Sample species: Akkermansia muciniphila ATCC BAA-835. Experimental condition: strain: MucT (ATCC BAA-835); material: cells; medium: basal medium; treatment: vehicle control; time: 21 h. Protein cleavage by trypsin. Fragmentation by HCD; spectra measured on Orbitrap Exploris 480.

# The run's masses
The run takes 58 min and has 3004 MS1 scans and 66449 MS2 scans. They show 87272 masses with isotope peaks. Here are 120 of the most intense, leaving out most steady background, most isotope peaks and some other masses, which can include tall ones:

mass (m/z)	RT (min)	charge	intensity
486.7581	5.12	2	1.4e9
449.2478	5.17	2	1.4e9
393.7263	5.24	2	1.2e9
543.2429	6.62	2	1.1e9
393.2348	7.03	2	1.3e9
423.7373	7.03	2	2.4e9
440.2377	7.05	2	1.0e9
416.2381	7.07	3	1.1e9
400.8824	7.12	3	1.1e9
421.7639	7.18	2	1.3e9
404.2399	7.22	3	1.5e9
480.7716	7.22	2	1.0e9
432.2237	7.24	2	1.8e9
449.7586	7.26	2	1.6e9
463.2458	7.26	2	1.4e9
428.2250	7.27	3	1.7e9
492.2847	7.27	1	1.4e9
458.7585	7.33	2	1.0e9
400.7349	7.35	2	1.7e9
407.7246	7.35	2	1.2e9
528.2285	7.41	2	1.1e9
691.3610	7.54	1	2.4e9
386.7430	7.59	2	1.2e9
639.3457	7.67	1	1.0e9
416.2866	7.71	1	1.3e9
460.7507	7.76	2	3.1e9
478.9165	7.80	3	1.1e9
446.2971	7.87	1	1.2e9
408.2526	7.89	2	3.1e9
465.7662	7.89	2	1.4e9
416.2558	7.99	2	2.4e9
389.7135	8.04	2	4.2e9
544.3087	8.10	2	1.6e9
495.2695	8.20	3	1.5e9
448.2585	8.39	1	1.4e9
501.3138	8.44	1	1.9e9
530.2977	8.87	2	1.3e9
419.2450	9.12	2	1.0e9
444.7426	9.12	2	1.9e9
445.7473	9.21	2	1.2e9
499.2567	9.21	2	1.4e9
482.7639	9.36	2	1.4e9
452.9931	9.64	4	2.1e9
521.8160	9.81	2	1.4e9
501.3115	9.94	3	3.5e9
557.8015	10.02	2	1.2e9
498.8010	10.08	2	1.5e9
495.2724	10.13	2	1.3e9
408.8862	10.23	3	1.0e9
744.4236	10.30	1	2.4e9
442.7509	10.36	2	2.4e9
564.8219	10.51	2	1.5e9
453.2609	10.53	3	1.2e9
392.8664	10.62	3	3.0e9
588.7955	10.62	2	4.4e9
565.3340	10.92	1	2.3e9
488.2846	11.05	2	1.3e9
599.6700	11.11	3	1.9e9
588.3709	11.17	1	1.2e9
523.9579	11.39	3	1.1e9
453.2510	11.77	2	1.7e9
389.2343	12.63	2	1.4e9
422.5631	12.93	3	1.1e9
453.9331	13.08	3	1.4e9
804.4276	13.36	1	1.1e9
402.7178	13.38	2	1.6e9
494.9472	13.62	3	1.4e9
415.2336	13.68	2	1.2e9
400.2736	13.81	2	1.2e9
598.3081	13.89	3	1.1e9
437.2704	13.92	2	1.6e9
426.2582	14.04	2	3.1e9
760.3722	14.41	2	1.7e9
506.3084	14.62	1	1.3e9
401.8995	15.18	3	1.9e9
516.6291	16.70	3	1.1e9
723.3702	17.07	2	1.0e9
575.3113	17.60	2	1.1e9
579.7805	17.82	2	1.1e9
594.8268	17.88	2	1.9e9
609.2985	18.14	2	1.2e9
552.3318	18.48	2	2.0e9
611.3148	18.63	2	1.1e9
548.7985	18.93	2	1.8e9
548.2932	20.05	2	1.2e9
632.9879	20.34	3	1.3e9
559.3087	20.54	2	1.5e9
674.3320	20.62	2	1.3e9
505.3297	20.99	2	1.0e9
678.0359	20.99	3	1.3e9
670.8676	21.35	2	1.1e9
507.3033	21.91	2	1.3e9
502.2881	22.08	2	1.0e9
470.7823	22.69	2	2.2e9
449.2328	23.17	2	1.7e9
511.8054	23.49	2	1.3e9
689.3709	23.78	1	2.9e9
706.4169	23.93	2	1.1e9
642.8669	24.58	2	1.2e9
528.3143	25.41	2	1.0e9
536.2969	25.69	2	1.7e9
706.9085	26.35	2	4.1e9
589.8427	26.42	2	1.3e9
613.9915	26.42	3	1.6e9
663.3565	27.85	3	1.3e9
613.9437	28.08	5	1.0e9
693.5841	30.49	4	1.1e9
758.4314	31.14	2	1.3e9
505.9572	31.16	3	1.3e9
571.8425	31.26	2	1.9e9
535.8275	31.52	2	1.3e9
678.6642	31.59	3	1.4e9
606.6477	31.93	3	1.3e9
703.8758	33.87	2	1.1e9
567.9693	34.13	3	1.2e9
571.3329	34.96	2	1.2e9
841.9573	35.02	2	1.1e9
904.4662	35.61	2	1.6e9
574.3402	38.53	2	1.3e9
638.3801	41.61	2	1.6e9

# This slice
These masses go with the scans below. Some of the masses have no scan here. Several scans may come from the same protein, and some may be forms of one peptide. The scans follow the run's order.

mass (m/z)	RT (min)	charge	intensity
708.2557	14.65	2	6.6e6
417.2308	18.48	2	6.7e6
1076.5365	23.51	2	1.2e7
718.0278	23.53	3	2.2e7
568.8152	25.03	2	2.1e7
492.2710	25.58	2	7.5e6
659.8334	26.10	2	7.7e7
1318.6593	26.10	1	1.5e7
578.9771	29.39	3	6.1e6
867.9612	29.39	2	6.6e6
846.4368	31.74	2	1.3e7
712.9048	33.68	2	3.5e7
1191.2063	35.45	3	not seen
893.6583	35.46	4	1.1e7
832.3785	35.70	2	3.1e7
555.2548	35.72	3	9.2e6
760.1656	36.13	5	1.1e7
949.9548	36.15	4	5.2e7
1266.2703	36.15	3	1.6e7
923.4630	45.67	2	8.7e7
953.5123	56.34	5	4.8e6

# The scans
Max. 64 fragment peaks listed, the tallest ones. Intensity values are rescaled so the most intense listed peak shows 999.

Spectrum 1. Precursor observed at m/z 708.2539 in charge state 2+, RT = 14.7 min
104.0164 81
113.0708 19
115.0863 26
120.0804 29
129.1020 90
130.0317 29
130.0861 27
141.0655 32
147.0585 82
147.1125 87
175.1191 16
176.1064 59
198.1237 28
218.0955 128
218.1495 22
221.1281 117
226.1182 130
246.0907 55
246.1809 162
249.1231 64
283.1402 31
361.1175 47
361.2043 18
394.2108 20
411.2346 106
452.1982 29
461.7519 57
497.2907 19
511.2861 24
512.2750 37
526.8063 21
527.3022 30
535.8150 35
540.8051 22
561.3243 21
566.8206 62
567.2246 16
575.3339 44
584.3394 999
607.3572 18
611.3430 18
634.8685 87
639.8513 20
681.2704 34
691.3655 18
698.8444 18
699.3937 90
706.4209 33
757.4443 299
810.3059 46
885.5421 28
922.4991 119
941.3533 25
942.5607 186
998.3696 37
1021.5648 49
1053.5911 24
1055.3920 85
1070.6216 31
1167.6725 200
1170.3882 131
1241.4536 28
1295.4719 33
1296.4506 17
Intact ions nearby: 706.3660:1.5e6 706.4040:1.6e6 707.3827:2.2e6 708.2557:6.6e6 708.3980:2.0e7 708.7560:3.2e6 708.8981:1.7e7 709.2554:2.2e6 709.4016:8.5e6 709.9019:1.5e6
Best hit: C[Propionamide]ADGGMENDCMAK 0.75
What each peak is:
147.1125,y(1)
218.1495,y(2)
452.1982,y(4)
567.2246,y(5)
681.2704,y(6)
810.3059,y(7)
941.3533,y(8)
998.3696,y(9)
1055.3920,y(10)
1241.4536,y(12)
246.0907,b(2)
361.1175,b(3)
129.1020,y(1)-H2O
130.0861,y(1)-NH3
147.0585,a(1)
218.0955,a(2)

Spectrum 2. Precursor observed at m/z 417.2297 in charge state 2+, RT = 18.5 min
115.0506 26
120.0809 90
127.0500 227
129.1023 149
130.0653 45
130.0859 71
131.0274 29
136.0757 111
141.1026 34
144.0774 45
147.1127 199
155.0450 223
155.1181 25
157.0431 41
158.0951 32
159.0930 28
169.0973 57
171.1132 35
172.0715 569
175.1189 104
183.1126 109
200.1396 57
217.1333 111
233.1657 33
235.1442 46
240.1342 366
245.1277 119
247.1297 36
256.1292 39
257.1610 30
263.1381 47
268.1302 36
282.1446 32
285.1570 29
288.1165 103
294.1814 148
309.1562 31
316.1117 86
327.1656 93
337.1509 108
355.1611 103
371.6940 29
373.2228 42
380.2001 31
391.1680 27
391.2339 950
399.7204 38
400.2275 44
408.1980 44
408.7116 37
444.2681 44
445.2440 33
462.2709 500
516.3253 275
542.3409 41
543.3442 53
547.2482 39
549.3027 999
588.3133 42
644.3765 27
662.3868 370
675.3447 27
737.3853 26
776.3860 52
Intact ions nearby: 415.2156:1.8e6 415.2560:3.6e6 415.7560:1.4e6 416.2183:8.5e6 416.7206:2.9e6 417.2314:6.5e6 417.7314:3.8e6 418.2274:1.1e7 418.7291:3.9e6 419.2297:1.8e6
Best hit: GNISAPFK 0.99
What each peak is:
147.1127,y(1)
294.1814,y(2)
391.2339,y(3)
462.2709,y(4)
549.3027,y(5)
662.3868,y(6)
172.0715,b(2)
285.1570,b(3)
129.1023,y(1)-H2O
130.0859,y(1)-NH3
373.2228,y(3)-H2O
445.2440,y(4)-NH3
644.3765,y(6)-H2O
155.0450,b(2)-NH3
268.1302,b(3)-NH3
355.1611,b(4)-NH3
144.0774,a(2)
257.1610,a(3)
408.7116,parent-NH3++
141.1026,AP-CO internal
169.0973,AP internal
217.1333,PF-CO internal
245.1277,PF internal
256.1292,SAP internal
120.0809,immonium F

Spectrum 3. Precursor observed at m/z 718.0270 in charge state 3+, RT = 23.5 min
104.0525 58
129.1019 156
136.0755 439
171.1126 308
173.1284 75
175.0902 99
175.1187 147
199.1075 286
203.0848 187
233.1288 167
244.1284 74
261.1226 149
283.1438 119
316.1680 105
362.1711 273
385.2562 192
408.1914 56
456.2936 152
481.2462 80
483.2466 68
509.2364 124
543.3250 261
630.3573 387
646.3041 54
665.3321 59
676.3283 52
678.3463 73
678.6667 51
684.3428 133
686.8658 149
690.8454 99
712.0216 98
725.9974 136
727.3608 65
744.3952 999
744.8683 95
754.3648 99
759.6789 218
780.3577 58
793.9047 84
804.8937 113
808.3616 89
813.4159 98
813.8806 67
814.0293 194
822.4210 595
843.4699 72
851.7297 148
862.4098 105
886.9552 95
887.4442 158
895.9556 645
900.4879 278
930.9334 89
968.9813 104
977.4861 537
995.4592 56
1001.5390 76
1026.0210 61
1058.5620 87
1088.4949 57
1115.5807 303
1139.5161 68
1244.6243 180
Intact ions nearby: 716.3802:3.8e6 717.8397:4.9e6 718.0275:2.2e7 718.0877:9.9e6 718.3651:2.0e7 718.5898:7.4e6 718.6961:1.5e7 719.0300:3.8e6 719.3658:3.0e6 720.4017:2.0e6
Best hit: TPYFGVDKEGGTGVNSSAPIR 0.99
What each peak is:
175.1187,y(1)
385.2562,y(3)
456.2936,y(4)
543.3250,y(5)
630.3573,y(6)
744.3952,y(7)
843.4699,y(8)
900.4879,y(9)
1001.5390,y(10)
1058.5620,y(11)
1115.5807,y(12)
1244.6243,y(13)
686.8658,y(14)++
793.9047,y(16)++
822.4210,y(17)++
895.9556,y(18)++
977.4861,y(19)++
1026.0210,y(20)++
684.3428,y(20)+++
199.1075,b(2)
362.1711,b(3)
509.2364,b(4)
665.3321,b(6)
780.3577,b(7)
678.3463,y(14)-NH3++
813.4159,y(17)-H2O++
886.9552,y(18)-H2O++
887.4442,y(18)-NH3++
968.9813,y(19)-NH3++
646.3041,b(13)-H2O++
171.1126,a(2)
481.2462,a(4)
712.0216,parent-H2O+++
233.1288,PY-CO internal
244.1284,DK internal
261.1226,PY internal
408.1914,PYF internal
136.0755,immonium Y

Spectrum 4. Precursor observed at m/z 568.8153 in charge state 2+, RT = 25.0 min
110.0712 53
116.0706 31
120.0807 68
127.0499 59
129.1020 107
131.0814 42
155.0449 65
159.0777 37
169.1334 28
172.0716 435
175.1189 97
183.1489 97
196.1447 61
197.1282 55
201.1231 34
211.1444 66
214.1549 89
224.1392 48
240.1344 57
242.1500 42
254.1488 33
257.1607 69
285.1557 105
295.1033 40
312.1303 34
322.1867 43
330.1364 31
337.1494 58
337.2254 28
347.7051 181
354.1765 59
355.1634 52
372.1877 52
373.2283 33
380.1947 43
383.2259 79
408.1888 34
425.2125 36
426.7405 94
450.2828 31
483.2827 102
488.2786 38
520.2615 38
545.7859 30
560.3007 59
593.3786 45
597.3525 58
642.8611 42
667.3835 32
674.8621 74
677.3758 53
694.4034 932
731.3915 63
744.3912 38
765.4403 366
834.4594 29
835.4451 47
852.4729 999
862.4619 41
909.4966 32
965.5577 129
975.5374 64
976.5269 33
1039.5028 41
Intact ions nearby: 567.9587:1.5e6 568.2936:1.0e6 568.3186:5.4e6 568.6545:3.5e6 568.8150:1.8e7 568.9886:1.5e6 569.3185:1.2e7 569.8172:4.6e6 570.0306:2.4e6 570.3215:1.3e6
Compared with scan 2, the neutral mass is about 303.17 Da heavier. Shared peaks include that scan's b(2) and b(3). Moved by the same mass: that scan's y(1) to 450.2828 (y(3) here), y(2) to 597.3525 (y(4) here), y(3) to 694.4034 (y(5) here), y(4) to 765.4403 (y(6) here), y(5) to 852.4729 (y(7) here).
Best hit: GNISAPFKFR 0.99
What each peak is:
175.1189,y(1)
322.1867,y(2)
450.2828,y(3)
597.3525,y(4)
694.4034,y(5)
347.7051,y(5)++
765.4403,y(6)
383.2259,y(6)++
852.4729,y(7)
426.7405,y(7)++
965.5577,y(8)
483.2827,y(8)++
172.0716,b(2)
285.1557,b(3)
372.1877,b(4)
677.3758,y(5)-NH3
834.4594,y(7)-H2O
835.4451,y(7)-NH3
155.0449,b(2)-NH3
354.1765,b(4)-H2O
355.1634,b(4)-NH3
425.2125,b(5)-H2O
257.1607,a(3)
560.3007,parent-NH3++
131.0814,SA-CO internal
159.0777,SA internal
201.1231,IS internal
120.0807,immonium F

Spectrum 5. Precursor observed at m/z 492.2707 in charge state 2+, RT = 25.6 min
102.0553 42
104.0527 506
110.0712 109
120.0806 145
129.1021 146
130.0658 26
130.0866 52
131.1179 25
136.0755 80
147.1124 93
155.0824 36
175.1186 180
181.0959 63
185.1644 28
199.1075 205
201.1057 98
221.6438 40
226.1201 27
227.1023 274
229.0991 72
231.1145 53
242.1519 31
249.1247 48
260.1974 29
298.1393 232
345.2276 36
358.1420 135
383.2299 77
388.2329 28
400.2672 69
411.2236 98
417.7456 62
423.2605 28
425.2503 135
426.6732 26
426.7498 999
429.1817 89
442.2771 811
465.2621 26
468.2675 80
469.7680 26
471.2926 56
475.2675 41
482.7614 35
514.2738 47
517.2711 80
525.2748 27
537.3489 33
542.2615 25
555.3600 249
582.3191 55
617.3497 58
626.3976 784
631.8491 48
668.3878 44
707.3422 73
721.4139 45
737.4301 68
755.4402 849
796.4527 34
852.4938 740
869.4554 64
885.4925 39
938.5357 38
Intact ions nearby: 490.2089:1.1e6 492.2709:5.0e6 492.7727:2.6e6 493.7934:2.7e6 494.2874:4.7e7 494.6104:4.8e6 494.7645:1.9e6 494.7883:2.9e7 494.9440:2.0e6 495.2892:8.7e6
Best hit: MPEALPGIR 0.99
What each peak is:
175.1186,y(1)
345.2276,y(3)
442.2771,y(4)
221.6438,y(4)++
555.3600,y(5)
626.3976,y(6)
755.4402,y(7)
852.4938,y(8)
426.7498,y(8)++
229.0991,b(2)
358.1420,b(3)
429.1817,b(4)
542.2615,b(5)
425.2503,y(4)-NH3
737.4301,y(7)-H2O
417.7456,y(8)-H2O++
201.1057,a(2)
155.0824,PG internal
199.1075,PE-CO internal
227.1023,PE internal
298.1393,PEA internal
411.2236,PEAL internal
102.0553,immonium E
104.0527,immonium M

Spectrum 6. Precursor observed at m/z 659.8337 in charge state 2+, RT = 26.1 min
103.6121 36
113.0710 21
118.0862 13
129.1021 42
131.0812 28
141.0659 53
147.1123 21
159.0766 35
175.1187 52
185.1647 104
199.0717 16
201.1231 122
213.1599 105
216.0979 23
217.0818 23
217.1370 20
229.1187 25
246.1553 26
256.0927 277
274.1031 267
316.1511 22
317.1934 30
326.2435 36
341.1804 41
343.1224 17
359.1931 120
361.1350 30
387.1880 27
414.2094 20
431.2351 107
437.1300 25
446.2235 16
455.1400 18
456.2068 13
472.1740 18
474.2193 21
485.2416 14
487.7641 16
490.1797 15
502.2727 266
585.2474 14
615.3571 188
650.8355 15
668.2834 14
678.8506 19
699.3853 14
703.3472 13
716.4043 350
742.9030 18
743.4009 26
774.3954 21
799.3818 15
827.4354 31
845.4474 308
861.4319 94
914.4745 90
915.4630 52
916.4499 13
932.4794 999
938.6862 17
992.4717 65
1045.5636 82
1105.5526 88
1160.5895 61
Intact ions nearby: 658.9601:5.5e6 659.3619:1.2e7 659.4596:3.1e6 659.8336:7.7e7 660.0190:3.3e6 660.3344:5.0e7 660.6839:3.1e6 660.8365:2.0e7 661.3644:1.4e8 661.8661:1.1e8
Best hit: GTDISETLANAAR 0.99
What each peak is:
175.1187,y(1)
246.1553,y(2)
317.1934,y(3)
431.2351,y(4)
502.2727,y(5)
615.3571,y(6)
716.4043,y(7)
845.4474,y(8)
932.4794,y(9)
1045.5636,y(10)
1160.5895,y(11)
159.0766,b(2)
274.1031,b(3)
387.1880,b(4)
474.2193,b(5)
414.2094,y(4)-NH3
485.2416,y(5)-NH3
827.4354,y(8)-H2O
914.4745,y(9)-H2O
141.0659,b(2)-H2O
256.0927,b(3)-H2O
456.2068,b(5)-H2O
585.2474,b(6)-H2O
799.3818,b(8)-H2O
131.0812,a(2)
359.1931,a(4)
446.2235,a(5)
199.0717,TD-H2O internal
201.1231,IS internal
217.0818,TD internal
229.1187,DI internal
316.1511,DIS internal

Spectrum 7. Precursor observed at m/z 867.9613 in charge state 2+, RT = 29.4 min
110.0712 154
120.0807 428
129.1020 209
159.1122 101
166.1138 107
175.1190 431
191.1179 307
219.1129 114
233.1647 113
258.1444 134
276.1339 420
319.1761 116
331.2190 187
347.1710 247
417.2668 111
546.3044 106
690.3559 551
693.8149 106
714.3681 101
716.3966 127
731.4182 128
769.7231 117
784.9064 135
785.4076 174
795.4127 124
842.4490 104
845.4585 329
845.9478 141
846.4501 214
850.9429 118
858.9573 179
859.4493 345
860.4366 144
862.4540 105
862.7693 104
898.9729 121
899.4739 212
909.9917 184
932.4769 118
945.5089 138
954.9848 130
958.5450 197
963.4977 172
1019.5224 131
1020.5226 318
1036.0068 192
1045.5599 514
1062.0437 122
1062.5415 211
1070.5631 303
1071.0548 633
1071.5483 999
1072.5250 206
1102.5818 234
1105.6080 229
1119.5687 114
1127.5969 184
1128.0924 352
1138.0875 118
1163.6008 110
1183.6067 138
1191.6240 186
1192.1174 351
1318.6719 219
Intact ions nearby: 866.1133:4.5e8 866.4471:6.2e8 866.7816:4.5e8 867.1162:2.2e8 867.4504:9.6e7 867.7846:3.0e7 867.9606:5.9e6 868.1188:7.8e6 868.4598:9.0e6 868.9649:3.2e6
Relative to scan 6, the neutral mass is about 416.26 Da heavier. Recurring here: that scan's y(1), y(7), y(8), y(9) and y(10). Moved by the same mass: that scan's b(3) to 690.3559 (b(6) here).
Best hit: FLRGTDISETLANAAR 0.90
What each peak is:
175.1190,y(1)
716.3966,y(7)
845.4585,y(8)
932.4769,y(9)
1045.5599,y(10)
1318.6719,y(13)
417.2668,b(3)
690.3559,b(6)
1019.5224,b(9)
785.4076,y(15)-H2O++
233.1647,a(2)
858.9573,parent-H2O++
859.4493,parent-NH3++
120.0807,immonium F

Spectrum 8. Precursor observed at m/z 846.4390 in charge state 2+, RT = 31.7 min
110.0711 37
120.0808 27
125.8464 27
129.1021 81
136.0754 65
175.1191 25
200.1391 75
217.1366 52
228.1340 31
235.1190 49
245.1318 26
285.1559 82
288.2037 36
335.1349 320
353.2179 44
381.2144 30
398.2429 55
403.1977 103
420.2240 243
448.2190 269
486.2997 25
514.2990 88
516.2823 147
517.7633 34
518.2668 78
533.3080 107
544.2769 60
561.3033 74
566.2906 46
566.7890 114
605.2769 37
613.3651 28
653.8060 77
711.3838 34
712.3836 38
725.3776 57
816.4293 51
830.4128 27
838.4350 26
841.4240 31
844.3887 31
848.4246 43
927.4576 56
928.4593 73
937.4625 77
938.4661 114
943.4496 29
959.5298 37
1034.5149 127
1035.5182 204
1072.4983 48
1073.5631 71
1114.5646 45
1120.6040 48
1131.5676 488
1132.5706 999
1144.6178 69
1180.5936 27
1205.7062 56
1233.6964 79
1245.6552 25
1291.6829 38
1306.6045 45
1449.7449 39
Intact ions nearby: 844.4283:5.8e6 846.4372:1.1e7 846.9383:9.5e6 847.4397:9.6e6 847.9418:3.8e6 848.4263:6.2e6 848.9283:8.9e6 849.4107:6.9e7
Best hit: YGNLIPPPGSFKTDSV 0.90
What each peak is:
937.4625,y(9)
1034.5149,y(10)
517.7633,y(10)++
1131.5676,y(11)
566.2906,y(11)++
335.1349,b(3)
448.2190,b(4)
561.3033,b(5)
544.2769,b(5)-NH3
420.2240,a(4)
533.3080,a(5)
285.1559,GNL internal
398.2429,GNLI internal
120.0808,immonium F
136.0754,immonium Y

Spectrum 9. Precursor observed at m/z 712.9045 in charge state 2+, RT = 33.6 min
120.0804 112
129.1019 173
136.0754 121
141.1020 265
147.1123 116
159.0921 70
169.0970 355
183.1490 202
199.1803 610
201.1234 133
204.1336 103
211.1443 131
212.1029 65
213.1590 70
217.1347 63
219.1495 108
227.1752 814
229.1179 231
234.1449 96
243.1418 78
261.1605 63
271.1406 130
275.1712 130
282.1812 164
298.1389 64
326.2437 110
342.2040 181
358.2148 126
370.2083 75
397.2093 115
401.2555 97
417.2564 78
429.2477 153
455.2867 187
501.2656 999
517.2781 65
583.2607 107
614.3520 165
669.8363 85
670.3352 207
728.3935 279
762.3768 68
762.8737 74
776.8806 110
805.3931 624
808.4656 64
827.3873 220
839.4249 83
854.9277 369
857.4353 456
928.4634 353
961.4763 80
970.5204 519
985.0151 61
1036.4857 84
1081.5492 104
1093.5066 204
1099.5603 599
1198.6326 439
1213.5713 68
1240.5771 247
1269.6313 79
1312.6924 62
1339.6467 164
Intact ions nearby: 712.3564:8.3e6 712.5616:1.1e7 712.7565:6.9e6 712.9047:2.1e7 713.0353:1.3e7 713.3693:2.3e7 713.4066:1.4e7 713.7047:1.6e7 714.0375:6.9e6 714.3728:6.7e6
Best hit: LLVELENLPEAGK 0.99
What each peak is:
147.1123,y(1)
204.1336,y(2)
275.1712,y(3)
501.2656,y(5)
614.3520,y(6)
728.3935,y(7)
857.4353,y(8)
970.5204,y(9)
1099.5603,y(10)
1198.6326,y(11)
227.1752,b(2)
326.2437,b(3)
455.2867,b(4)
129.1019,y(1)-H2O
839.4249,y(8)-H2O
1081.5492,y(10)-H2O
199.1803,a(2)
183.1490,LP-CO internal
201.1234,VE-CO internal
211.1443,LP internal
213.1590,LV internal
229.1179,VE internal
298.1389,PEA internal
342.2040,LVE internal

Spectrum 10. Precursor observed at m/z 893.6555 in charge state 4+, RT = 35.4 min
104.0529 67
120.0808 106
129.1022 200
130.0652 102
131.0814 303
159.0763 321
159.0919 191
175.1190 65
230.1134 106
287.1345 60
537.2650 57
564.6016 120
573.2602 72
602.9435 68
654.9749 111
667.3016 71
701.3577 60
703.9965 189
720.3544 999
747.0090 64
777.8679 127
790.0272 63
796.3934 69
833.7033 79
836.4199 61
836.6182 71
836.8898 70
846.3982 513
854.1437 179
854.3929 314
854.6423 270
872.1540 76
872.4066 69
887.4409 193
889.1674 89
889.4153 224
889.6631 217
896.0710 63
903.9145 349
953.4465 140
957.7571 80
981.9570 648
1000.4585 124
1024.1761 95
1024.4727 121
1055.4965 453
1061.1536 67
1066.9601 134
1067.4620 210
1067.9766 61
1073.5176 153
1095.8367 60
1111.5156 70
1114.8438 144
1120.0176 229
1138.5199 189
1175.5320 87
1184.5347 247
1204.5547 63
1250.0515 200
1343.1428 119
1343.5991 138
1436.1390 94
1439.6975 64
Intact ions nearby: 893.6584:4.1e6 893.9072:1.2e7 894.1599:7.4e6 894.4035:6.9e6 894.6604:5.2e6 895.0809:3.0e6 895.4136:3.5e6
Best hit: SAAGSQAKWWMEEFGVDHDPSRVYGENNTFR 0.99
What each peak is:
175.1190,y(1)
1000.4585,y(8)
1439.6975,y(12)
720.3544,y(12)++
777.8679,y(13)++
846.3982,y(14)++
564.6016,y(14)+++
903.9145,y(15)++
602.9435,y(15)+++
953.4465,y(16)++
981.9570,y(17)++
654.9749,y(17)+++
1055.4965,y(18)++
703.9965,y(18)+++
1120.0176,y(19)++
747.0090,y(19)+++
1184.5347,y(20)++
790.0272,y(20)+++
1250.0515,y(21)++
833.7033,y(21)+++
1436.1390,y(23)++
957.7571,y(23)+++
1095.8367,y(27)+++
1114.8438,y(28)+++
1138.5199,y(29)+++
854.1437,y(29)++++
159.0763,b(2)
230.1134,b(3)
287.1345,b(4)
573.2602,b(7)
701.3577,b(8)
887.4409,b(9)
1073.5176,b(10)
537.2650,b(10)++
1204.5547,b(11)
667.3016,b(12)++
1066.9601,b(19)++
1175.5320,y(20)-H2O++
131.0814,a(2)
889.1674,parent-H2O++++
104.0529,immonium M
120.0808,immonium F
159.0919,immonium W
854.3929,y(29)++++ iso1
854.6423,y(29)++++ iso2
889.4153,parent-H2O++++ iso1
889.6631,parent-H2O++++ iso2
1067.4620,b(19)++ iso1

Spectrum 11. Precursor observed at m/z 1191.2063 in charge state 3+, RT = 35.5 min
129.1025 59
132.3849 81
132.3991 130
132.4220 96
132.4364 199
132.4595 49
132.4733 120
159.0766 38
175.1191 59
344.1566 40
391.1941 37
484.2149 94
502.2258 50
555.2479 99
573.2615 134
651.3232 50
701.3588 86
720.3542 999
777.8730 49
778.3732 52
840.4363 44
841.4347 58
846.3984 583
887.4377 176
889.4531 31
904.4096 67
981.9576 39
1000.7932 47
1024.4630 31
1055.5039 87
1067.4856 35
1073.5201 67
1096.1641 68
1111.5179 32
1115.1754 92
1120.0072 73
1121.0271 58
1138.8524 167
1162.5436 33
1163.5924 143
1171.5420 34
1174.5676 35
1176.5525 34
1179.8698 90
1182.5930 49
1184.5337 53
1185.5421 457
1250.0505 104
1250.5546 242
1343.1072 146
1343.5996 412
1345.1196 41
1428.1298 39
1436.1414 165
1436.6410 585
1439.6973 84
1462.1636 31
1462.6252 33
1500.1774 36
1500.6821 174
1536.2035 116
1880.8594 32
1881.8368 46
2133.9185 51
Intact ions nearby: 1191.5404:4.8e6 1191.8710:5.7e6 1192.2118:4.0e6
Same neutral mass as scan 10, at another charge and at about the same time. Recurring here: that scan's y(13)++, y(14)++, y(17)++, y(18)++, y(19)++, y(20)++, y(21)++ and y(23)++.
Best hit: SAAGSQAKWWMEEFGVDHDPSRVYGENNTFR 0.99
What each peak is:
175.1191,y(1)
651.3232,y(5)
1439.6973,y(12)
720.3542,y(12)++
777.8730,y(13)++
846.3984,y(14)++
981.9576,y(17)++
1055.5039,y(18)++
1120.0072,y(19)++
1184.5337,y(20)++
1250.0505,y(21)++
1343.1072,y(22)++
1436.1414,y(23)++
1500.1774,y(24)++
159.0766,b(2)
502.2258,b(6)
573.2615,b(7)
701.3588,b(8)
887.4377,b(9)
1073.5201,b(10)
1462.6252,b(13)
1880.8594,b(17)
1111.5179,y(19)-NH3++
484.2149,b(6)-H2O
555.2479,b(7)-H2O
1185.5421,parent-NH3+++
344.1566,AGSQ internal
778.3732,y(13)++ iso1
1250.5546,y(21)++ iso1
1343.5996,y(22)++ iso1

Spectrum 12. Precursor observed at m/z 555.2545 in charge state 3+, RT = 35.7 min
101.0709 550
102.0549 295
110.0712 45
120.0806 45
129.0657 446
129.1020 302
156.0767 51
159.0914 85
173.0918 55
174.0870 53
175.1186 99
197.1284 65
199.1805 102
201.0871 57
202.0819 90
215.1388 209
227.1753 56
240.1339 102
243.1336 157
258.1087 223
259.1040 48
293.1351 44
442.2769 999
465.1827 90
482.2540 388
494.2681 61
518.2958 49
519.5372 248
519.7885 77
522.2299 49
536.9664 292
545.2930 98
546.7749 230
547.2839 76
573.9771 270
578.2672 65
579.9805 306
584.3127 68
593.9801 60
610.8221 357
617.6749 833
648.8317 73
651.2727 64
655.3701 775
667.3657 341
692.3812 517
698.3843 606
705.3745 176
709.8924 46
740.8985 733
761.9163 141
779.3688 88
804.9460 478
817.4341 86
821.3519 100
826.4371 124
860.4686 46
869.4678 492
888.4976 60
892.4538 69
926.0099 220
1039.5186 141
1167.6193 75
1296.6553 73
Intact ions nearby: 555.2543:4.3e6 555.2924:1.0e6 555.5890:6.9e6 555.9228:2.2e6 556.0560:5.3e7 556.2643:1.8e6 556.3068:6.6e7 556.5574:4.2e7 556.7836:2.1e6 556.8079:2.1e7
Best hit: NSGVWDALNELGDHH 0.90
What each peak is:
156.0767,y(1)
293.1351,y(2)
465.1827,y(4)
578.2672,y(5)
821.3519,y(7)
202.0819,b(2)
259.1040,b(3)
174.0870,a(2)
102.0549,immonium E
110.0712,immonium H
159.0914,immonium W

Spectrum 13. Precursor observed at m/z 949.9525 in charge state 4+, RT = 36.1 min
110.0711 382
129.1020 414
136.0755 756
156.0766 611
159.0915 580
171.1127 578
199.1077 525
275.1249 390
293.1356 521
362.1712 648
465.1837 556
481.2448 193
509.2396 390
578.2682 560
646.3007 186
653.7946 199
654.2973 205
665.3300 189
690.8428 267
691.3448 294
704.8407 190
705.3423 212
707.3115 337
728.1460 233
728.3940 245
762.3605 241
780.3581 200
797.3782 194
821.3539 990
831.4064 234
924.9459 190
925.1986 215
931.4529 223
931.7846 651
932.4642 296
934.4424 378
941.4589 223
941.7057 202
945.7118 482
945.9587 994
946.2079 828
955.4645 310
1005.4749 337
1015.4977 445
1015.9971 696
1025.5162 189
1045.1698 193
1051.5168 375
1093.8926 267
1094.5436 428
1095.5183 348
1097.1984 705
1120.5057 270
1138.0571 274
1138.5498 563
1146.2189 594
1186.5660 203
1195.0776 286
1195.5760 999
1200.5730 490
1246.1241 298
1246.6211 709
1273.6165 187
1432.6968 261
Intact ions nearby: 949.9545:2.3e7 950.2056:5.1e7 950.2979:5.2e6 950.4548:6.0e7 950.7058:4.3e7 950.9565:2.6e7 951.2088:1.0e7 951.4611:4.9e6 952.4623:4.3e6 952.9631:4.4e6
Against scan 3, this peptide measures about 1644.72 Da heavier. The peaks in common include that scan's b(2), b(3), b(4), b(6) and b(7).
Best hit: TPYFGVDKEGGTGVNSSAPIRNSGVWDALNELGDHH 0.99
What each peak is:
156.0766,y(1)
293.1356,y(2)
465.1837,y(4)
578.2682,y(5)
707.3115,y(6)
821.3539,y(7)
934.4424,y(8)
1005.4749,y(9)
1120.5057,y(10)
653.7946,y(11)++
1015.4977,y(18)++
1138.0571,y(21)++
1195.0776,y(22)++
199.1077,b(2)
362.1712,b(3)
509.2396,b(4)
665.3300,b(6)
780.3581,b(7)
704.8407,b(14)++
1246.1241,b(25)++
931.4529,b(27)+++
275.1249,y(2)-H2O
1186.5660,y(22)-NH3++
646.3007,b(13)-H2O++
171.1127,a(2)
481.2448,a(4)
110.0711,immonium H
136.0755,immonium Y
159.0915,immonium W
654.2973,y(11)++ iso1
705.3423,b(14)++ iso1
931.7846,b(27)+++ iso1
1015.9971,y(18)++ iso1
1138.5498,y(21)++ iso1
1246.6211,b(25)++ iso1

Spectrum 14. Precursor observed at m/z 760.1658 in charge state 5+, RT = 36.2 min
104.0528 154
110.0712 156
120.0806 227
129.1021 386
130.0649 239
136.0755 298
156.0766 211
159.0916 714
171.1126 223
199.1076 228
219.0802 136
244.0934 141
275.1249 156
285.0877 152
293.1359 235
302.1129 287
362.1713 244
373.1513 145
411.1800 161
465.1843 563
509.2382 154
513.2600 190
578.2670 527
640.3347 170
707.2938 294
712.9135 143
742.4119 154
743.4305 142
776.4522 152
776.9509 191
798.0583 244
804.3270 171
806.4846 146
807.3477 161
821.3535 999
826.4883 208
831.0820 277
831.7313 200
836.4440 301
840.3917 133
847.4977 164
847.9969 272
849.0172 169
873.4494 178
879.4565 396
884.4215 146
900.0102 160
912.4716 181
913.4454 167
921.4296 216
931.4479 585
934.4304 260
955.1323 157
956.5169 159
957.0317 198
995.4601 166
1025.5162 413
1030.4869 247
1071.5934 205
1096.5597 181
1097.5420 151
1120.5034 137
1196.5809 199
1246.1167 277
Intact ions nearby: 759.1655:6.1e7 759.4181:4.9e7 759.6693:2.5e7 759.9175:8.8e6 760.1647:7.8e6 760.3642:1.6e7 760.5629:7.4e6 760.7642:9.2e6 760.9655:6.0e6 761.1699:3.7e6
The same neutral mass as scan 13, in a different charge state and at about the same time. The peaks in common include scan 13's b(27)+++, y(1), y(2), y(4), y(5), y(7), y(8) and y(10).
Best hit: TPYFGVDKEGGTGVNSSAPIRNSGVWDALNELGDHH 0.90
What each peak is:
156.0766,y(1)
293.1359,y(2)
465.1843,y(4)
578.2670,y(5)
821.3535,y(7)
411.1800,y(7)++
934.4304,y(8)
1120.5034,y(10)
199.1076,b(2)
362.1713,b(3)
509.2382,b(4)
884.4215,b(18)++
1196.5809,b(24)++
798.0583,b(24)+++
1246.1167,b(25)++
831.0820,b(25)+++
931.4479,b(27)+++
955.1323,b(28)+++
275.1249,y(2)-H2O
804.3270,y(7)-NH3
171.1126,a(2)
244.0934,NE internal
302.1129,WD internal
373.1513,WDA internal
110.0712,immonium H
120.0806,immonium F
136.0755,immonium Y
159.0916,immonium W

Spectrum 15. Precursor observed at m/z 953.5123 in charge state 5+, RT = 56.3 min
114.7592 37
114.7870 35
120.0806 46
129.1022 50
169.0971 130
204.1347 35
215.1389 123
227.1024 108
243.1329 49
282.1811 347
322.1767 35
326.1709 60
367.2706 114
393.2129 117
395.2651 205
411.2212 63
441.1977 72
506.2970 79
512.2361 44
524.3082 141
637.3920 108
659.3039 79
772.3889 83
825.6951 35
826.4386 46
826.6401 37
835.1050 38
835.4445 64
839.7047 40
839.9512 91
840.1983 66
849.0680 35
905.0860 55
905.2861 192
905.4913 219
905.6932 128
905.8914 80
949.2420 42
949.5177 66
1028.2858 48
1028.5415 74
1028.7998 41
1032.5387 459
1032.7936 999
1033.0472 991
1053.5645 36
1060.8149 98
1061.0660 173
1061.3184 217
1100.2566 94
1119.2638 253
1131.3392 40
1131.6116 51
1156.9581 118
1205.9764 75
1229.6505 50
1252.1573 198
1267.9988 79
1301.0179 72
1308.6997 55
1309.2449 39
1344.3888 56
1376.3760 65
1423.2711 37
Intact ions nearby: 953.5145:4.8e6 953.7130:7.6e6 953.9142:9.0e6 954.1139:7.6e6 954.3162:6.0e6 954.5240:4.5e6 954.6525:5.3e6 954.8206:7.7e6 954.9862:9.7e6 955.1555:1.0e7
Best hit: not identified

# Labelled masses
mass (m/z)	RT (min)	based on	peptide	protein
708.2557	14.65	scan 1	C[Propionamide]ADGGMENDCMAK (uncertain)	DUF177 domain-containing protein (B2UMG1), if the peptide is right
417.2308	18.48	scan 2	GNISAPFK	DUF177 domain-containing protein (B2UMG1)
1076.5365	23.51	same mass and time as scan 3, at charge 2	TPYFGVDKEGGTGVNSSAPIR	DUF177 domain-containing protein (B2UMG1)
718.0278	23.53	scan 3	TPYFGVDKEGGTGVNSSAPIR	DUF177 domain-containing protein (B2UMG1)
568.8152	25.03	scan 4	GNISAPFKFR	DUF177 domain-containing protein (B2UMG1)
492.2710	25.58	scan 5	MPEALPGIR	L-glutamate gamma-semialdehyde dehydrogenase (B2UPA5)
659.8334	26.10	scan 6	GTDISETLANAAR	L-glutamate gamma-semialdehyde dehydrogenase (B2UPA5)
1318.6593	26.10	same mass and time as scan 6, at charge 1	GTDISETLANAAR	L-glutamate gamma-semialdehyde dehydrogenase (B2UPA5)
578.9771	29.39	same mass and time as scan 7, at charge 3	FLRGTDISETLANAAR	L-glutamate gamma-semialdehyde dehydrogenase (B2UPA5)
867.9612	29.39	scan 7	FLRGTDISETLANAAR	L-glutamate gamma-semialdehyde dehydrogenase (B2UPA5)
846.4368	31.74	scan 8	YGNLIPPPGSFKTDSV	L-glutamate gamma-semialdehyde dehydrogenase (B2UPA5)
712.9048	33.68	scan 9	LLVELENLPEAGK	DUF177 domain-containing protein (B2UMG1)
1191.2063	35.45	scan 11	SAAGSQAKWWMEEFGVDHDPSRVYGENNTFR	L-glutamate gamma-semialdehyde dehydrogenase (B2UPA5)
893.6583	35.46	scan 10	SAAGSQAKWWMEEFGVDHDPSRVYGENNTFR	L-glutamate gamma-semialdehyde dehydrogenase (B2UPA5)
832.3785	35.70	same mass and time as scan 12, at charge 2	NSGVWDALNELGDHH	DUF177 domain-containing protein (B2UMG1)
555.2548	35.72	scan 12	NSGVWDALNELGDHH	DUF177 domain-containing protein (B2UMG1)
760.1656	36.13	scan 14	TPYFGVDKEGGTGVNSSAPIRNSGVWDALNELGDHH	DUF177 domain-containing protein (B2UMG1)
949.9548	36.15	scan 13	TPYFGVDKEGGTGVNSSAPIRNSGVWDALNELGDHH	DUF177 domain-containing protein (B2UMG1)
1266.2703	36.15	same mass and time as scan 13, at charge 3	TPYFGVDKEGGTGVNSSAPIRNSGVWDALNELGDHH	DUF177 domain-containing protein (B2UMG1)
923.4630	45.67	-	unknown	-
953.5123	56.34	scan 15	unknown	-

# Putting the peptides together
- Scans 2, 3, 4, 9, 12, 13 and 14: 6 peptides of DUF177 domain-containing protein (Amuc_0267, B2UMG1). These scans cover residues 4-16, 57-66 and 128-163 of its 163 residues. Scan 1 may belong here too.
- Scans 5, 6, 7, 8, 10 and 11: 5 peptides of L-glutamate gamma-semialdehyde dehydrogenase (Amuc_2066, B2UPA5). These scans cover residues 1023-1053, 1119-1143 and 1178-1193 of its 1193 residues.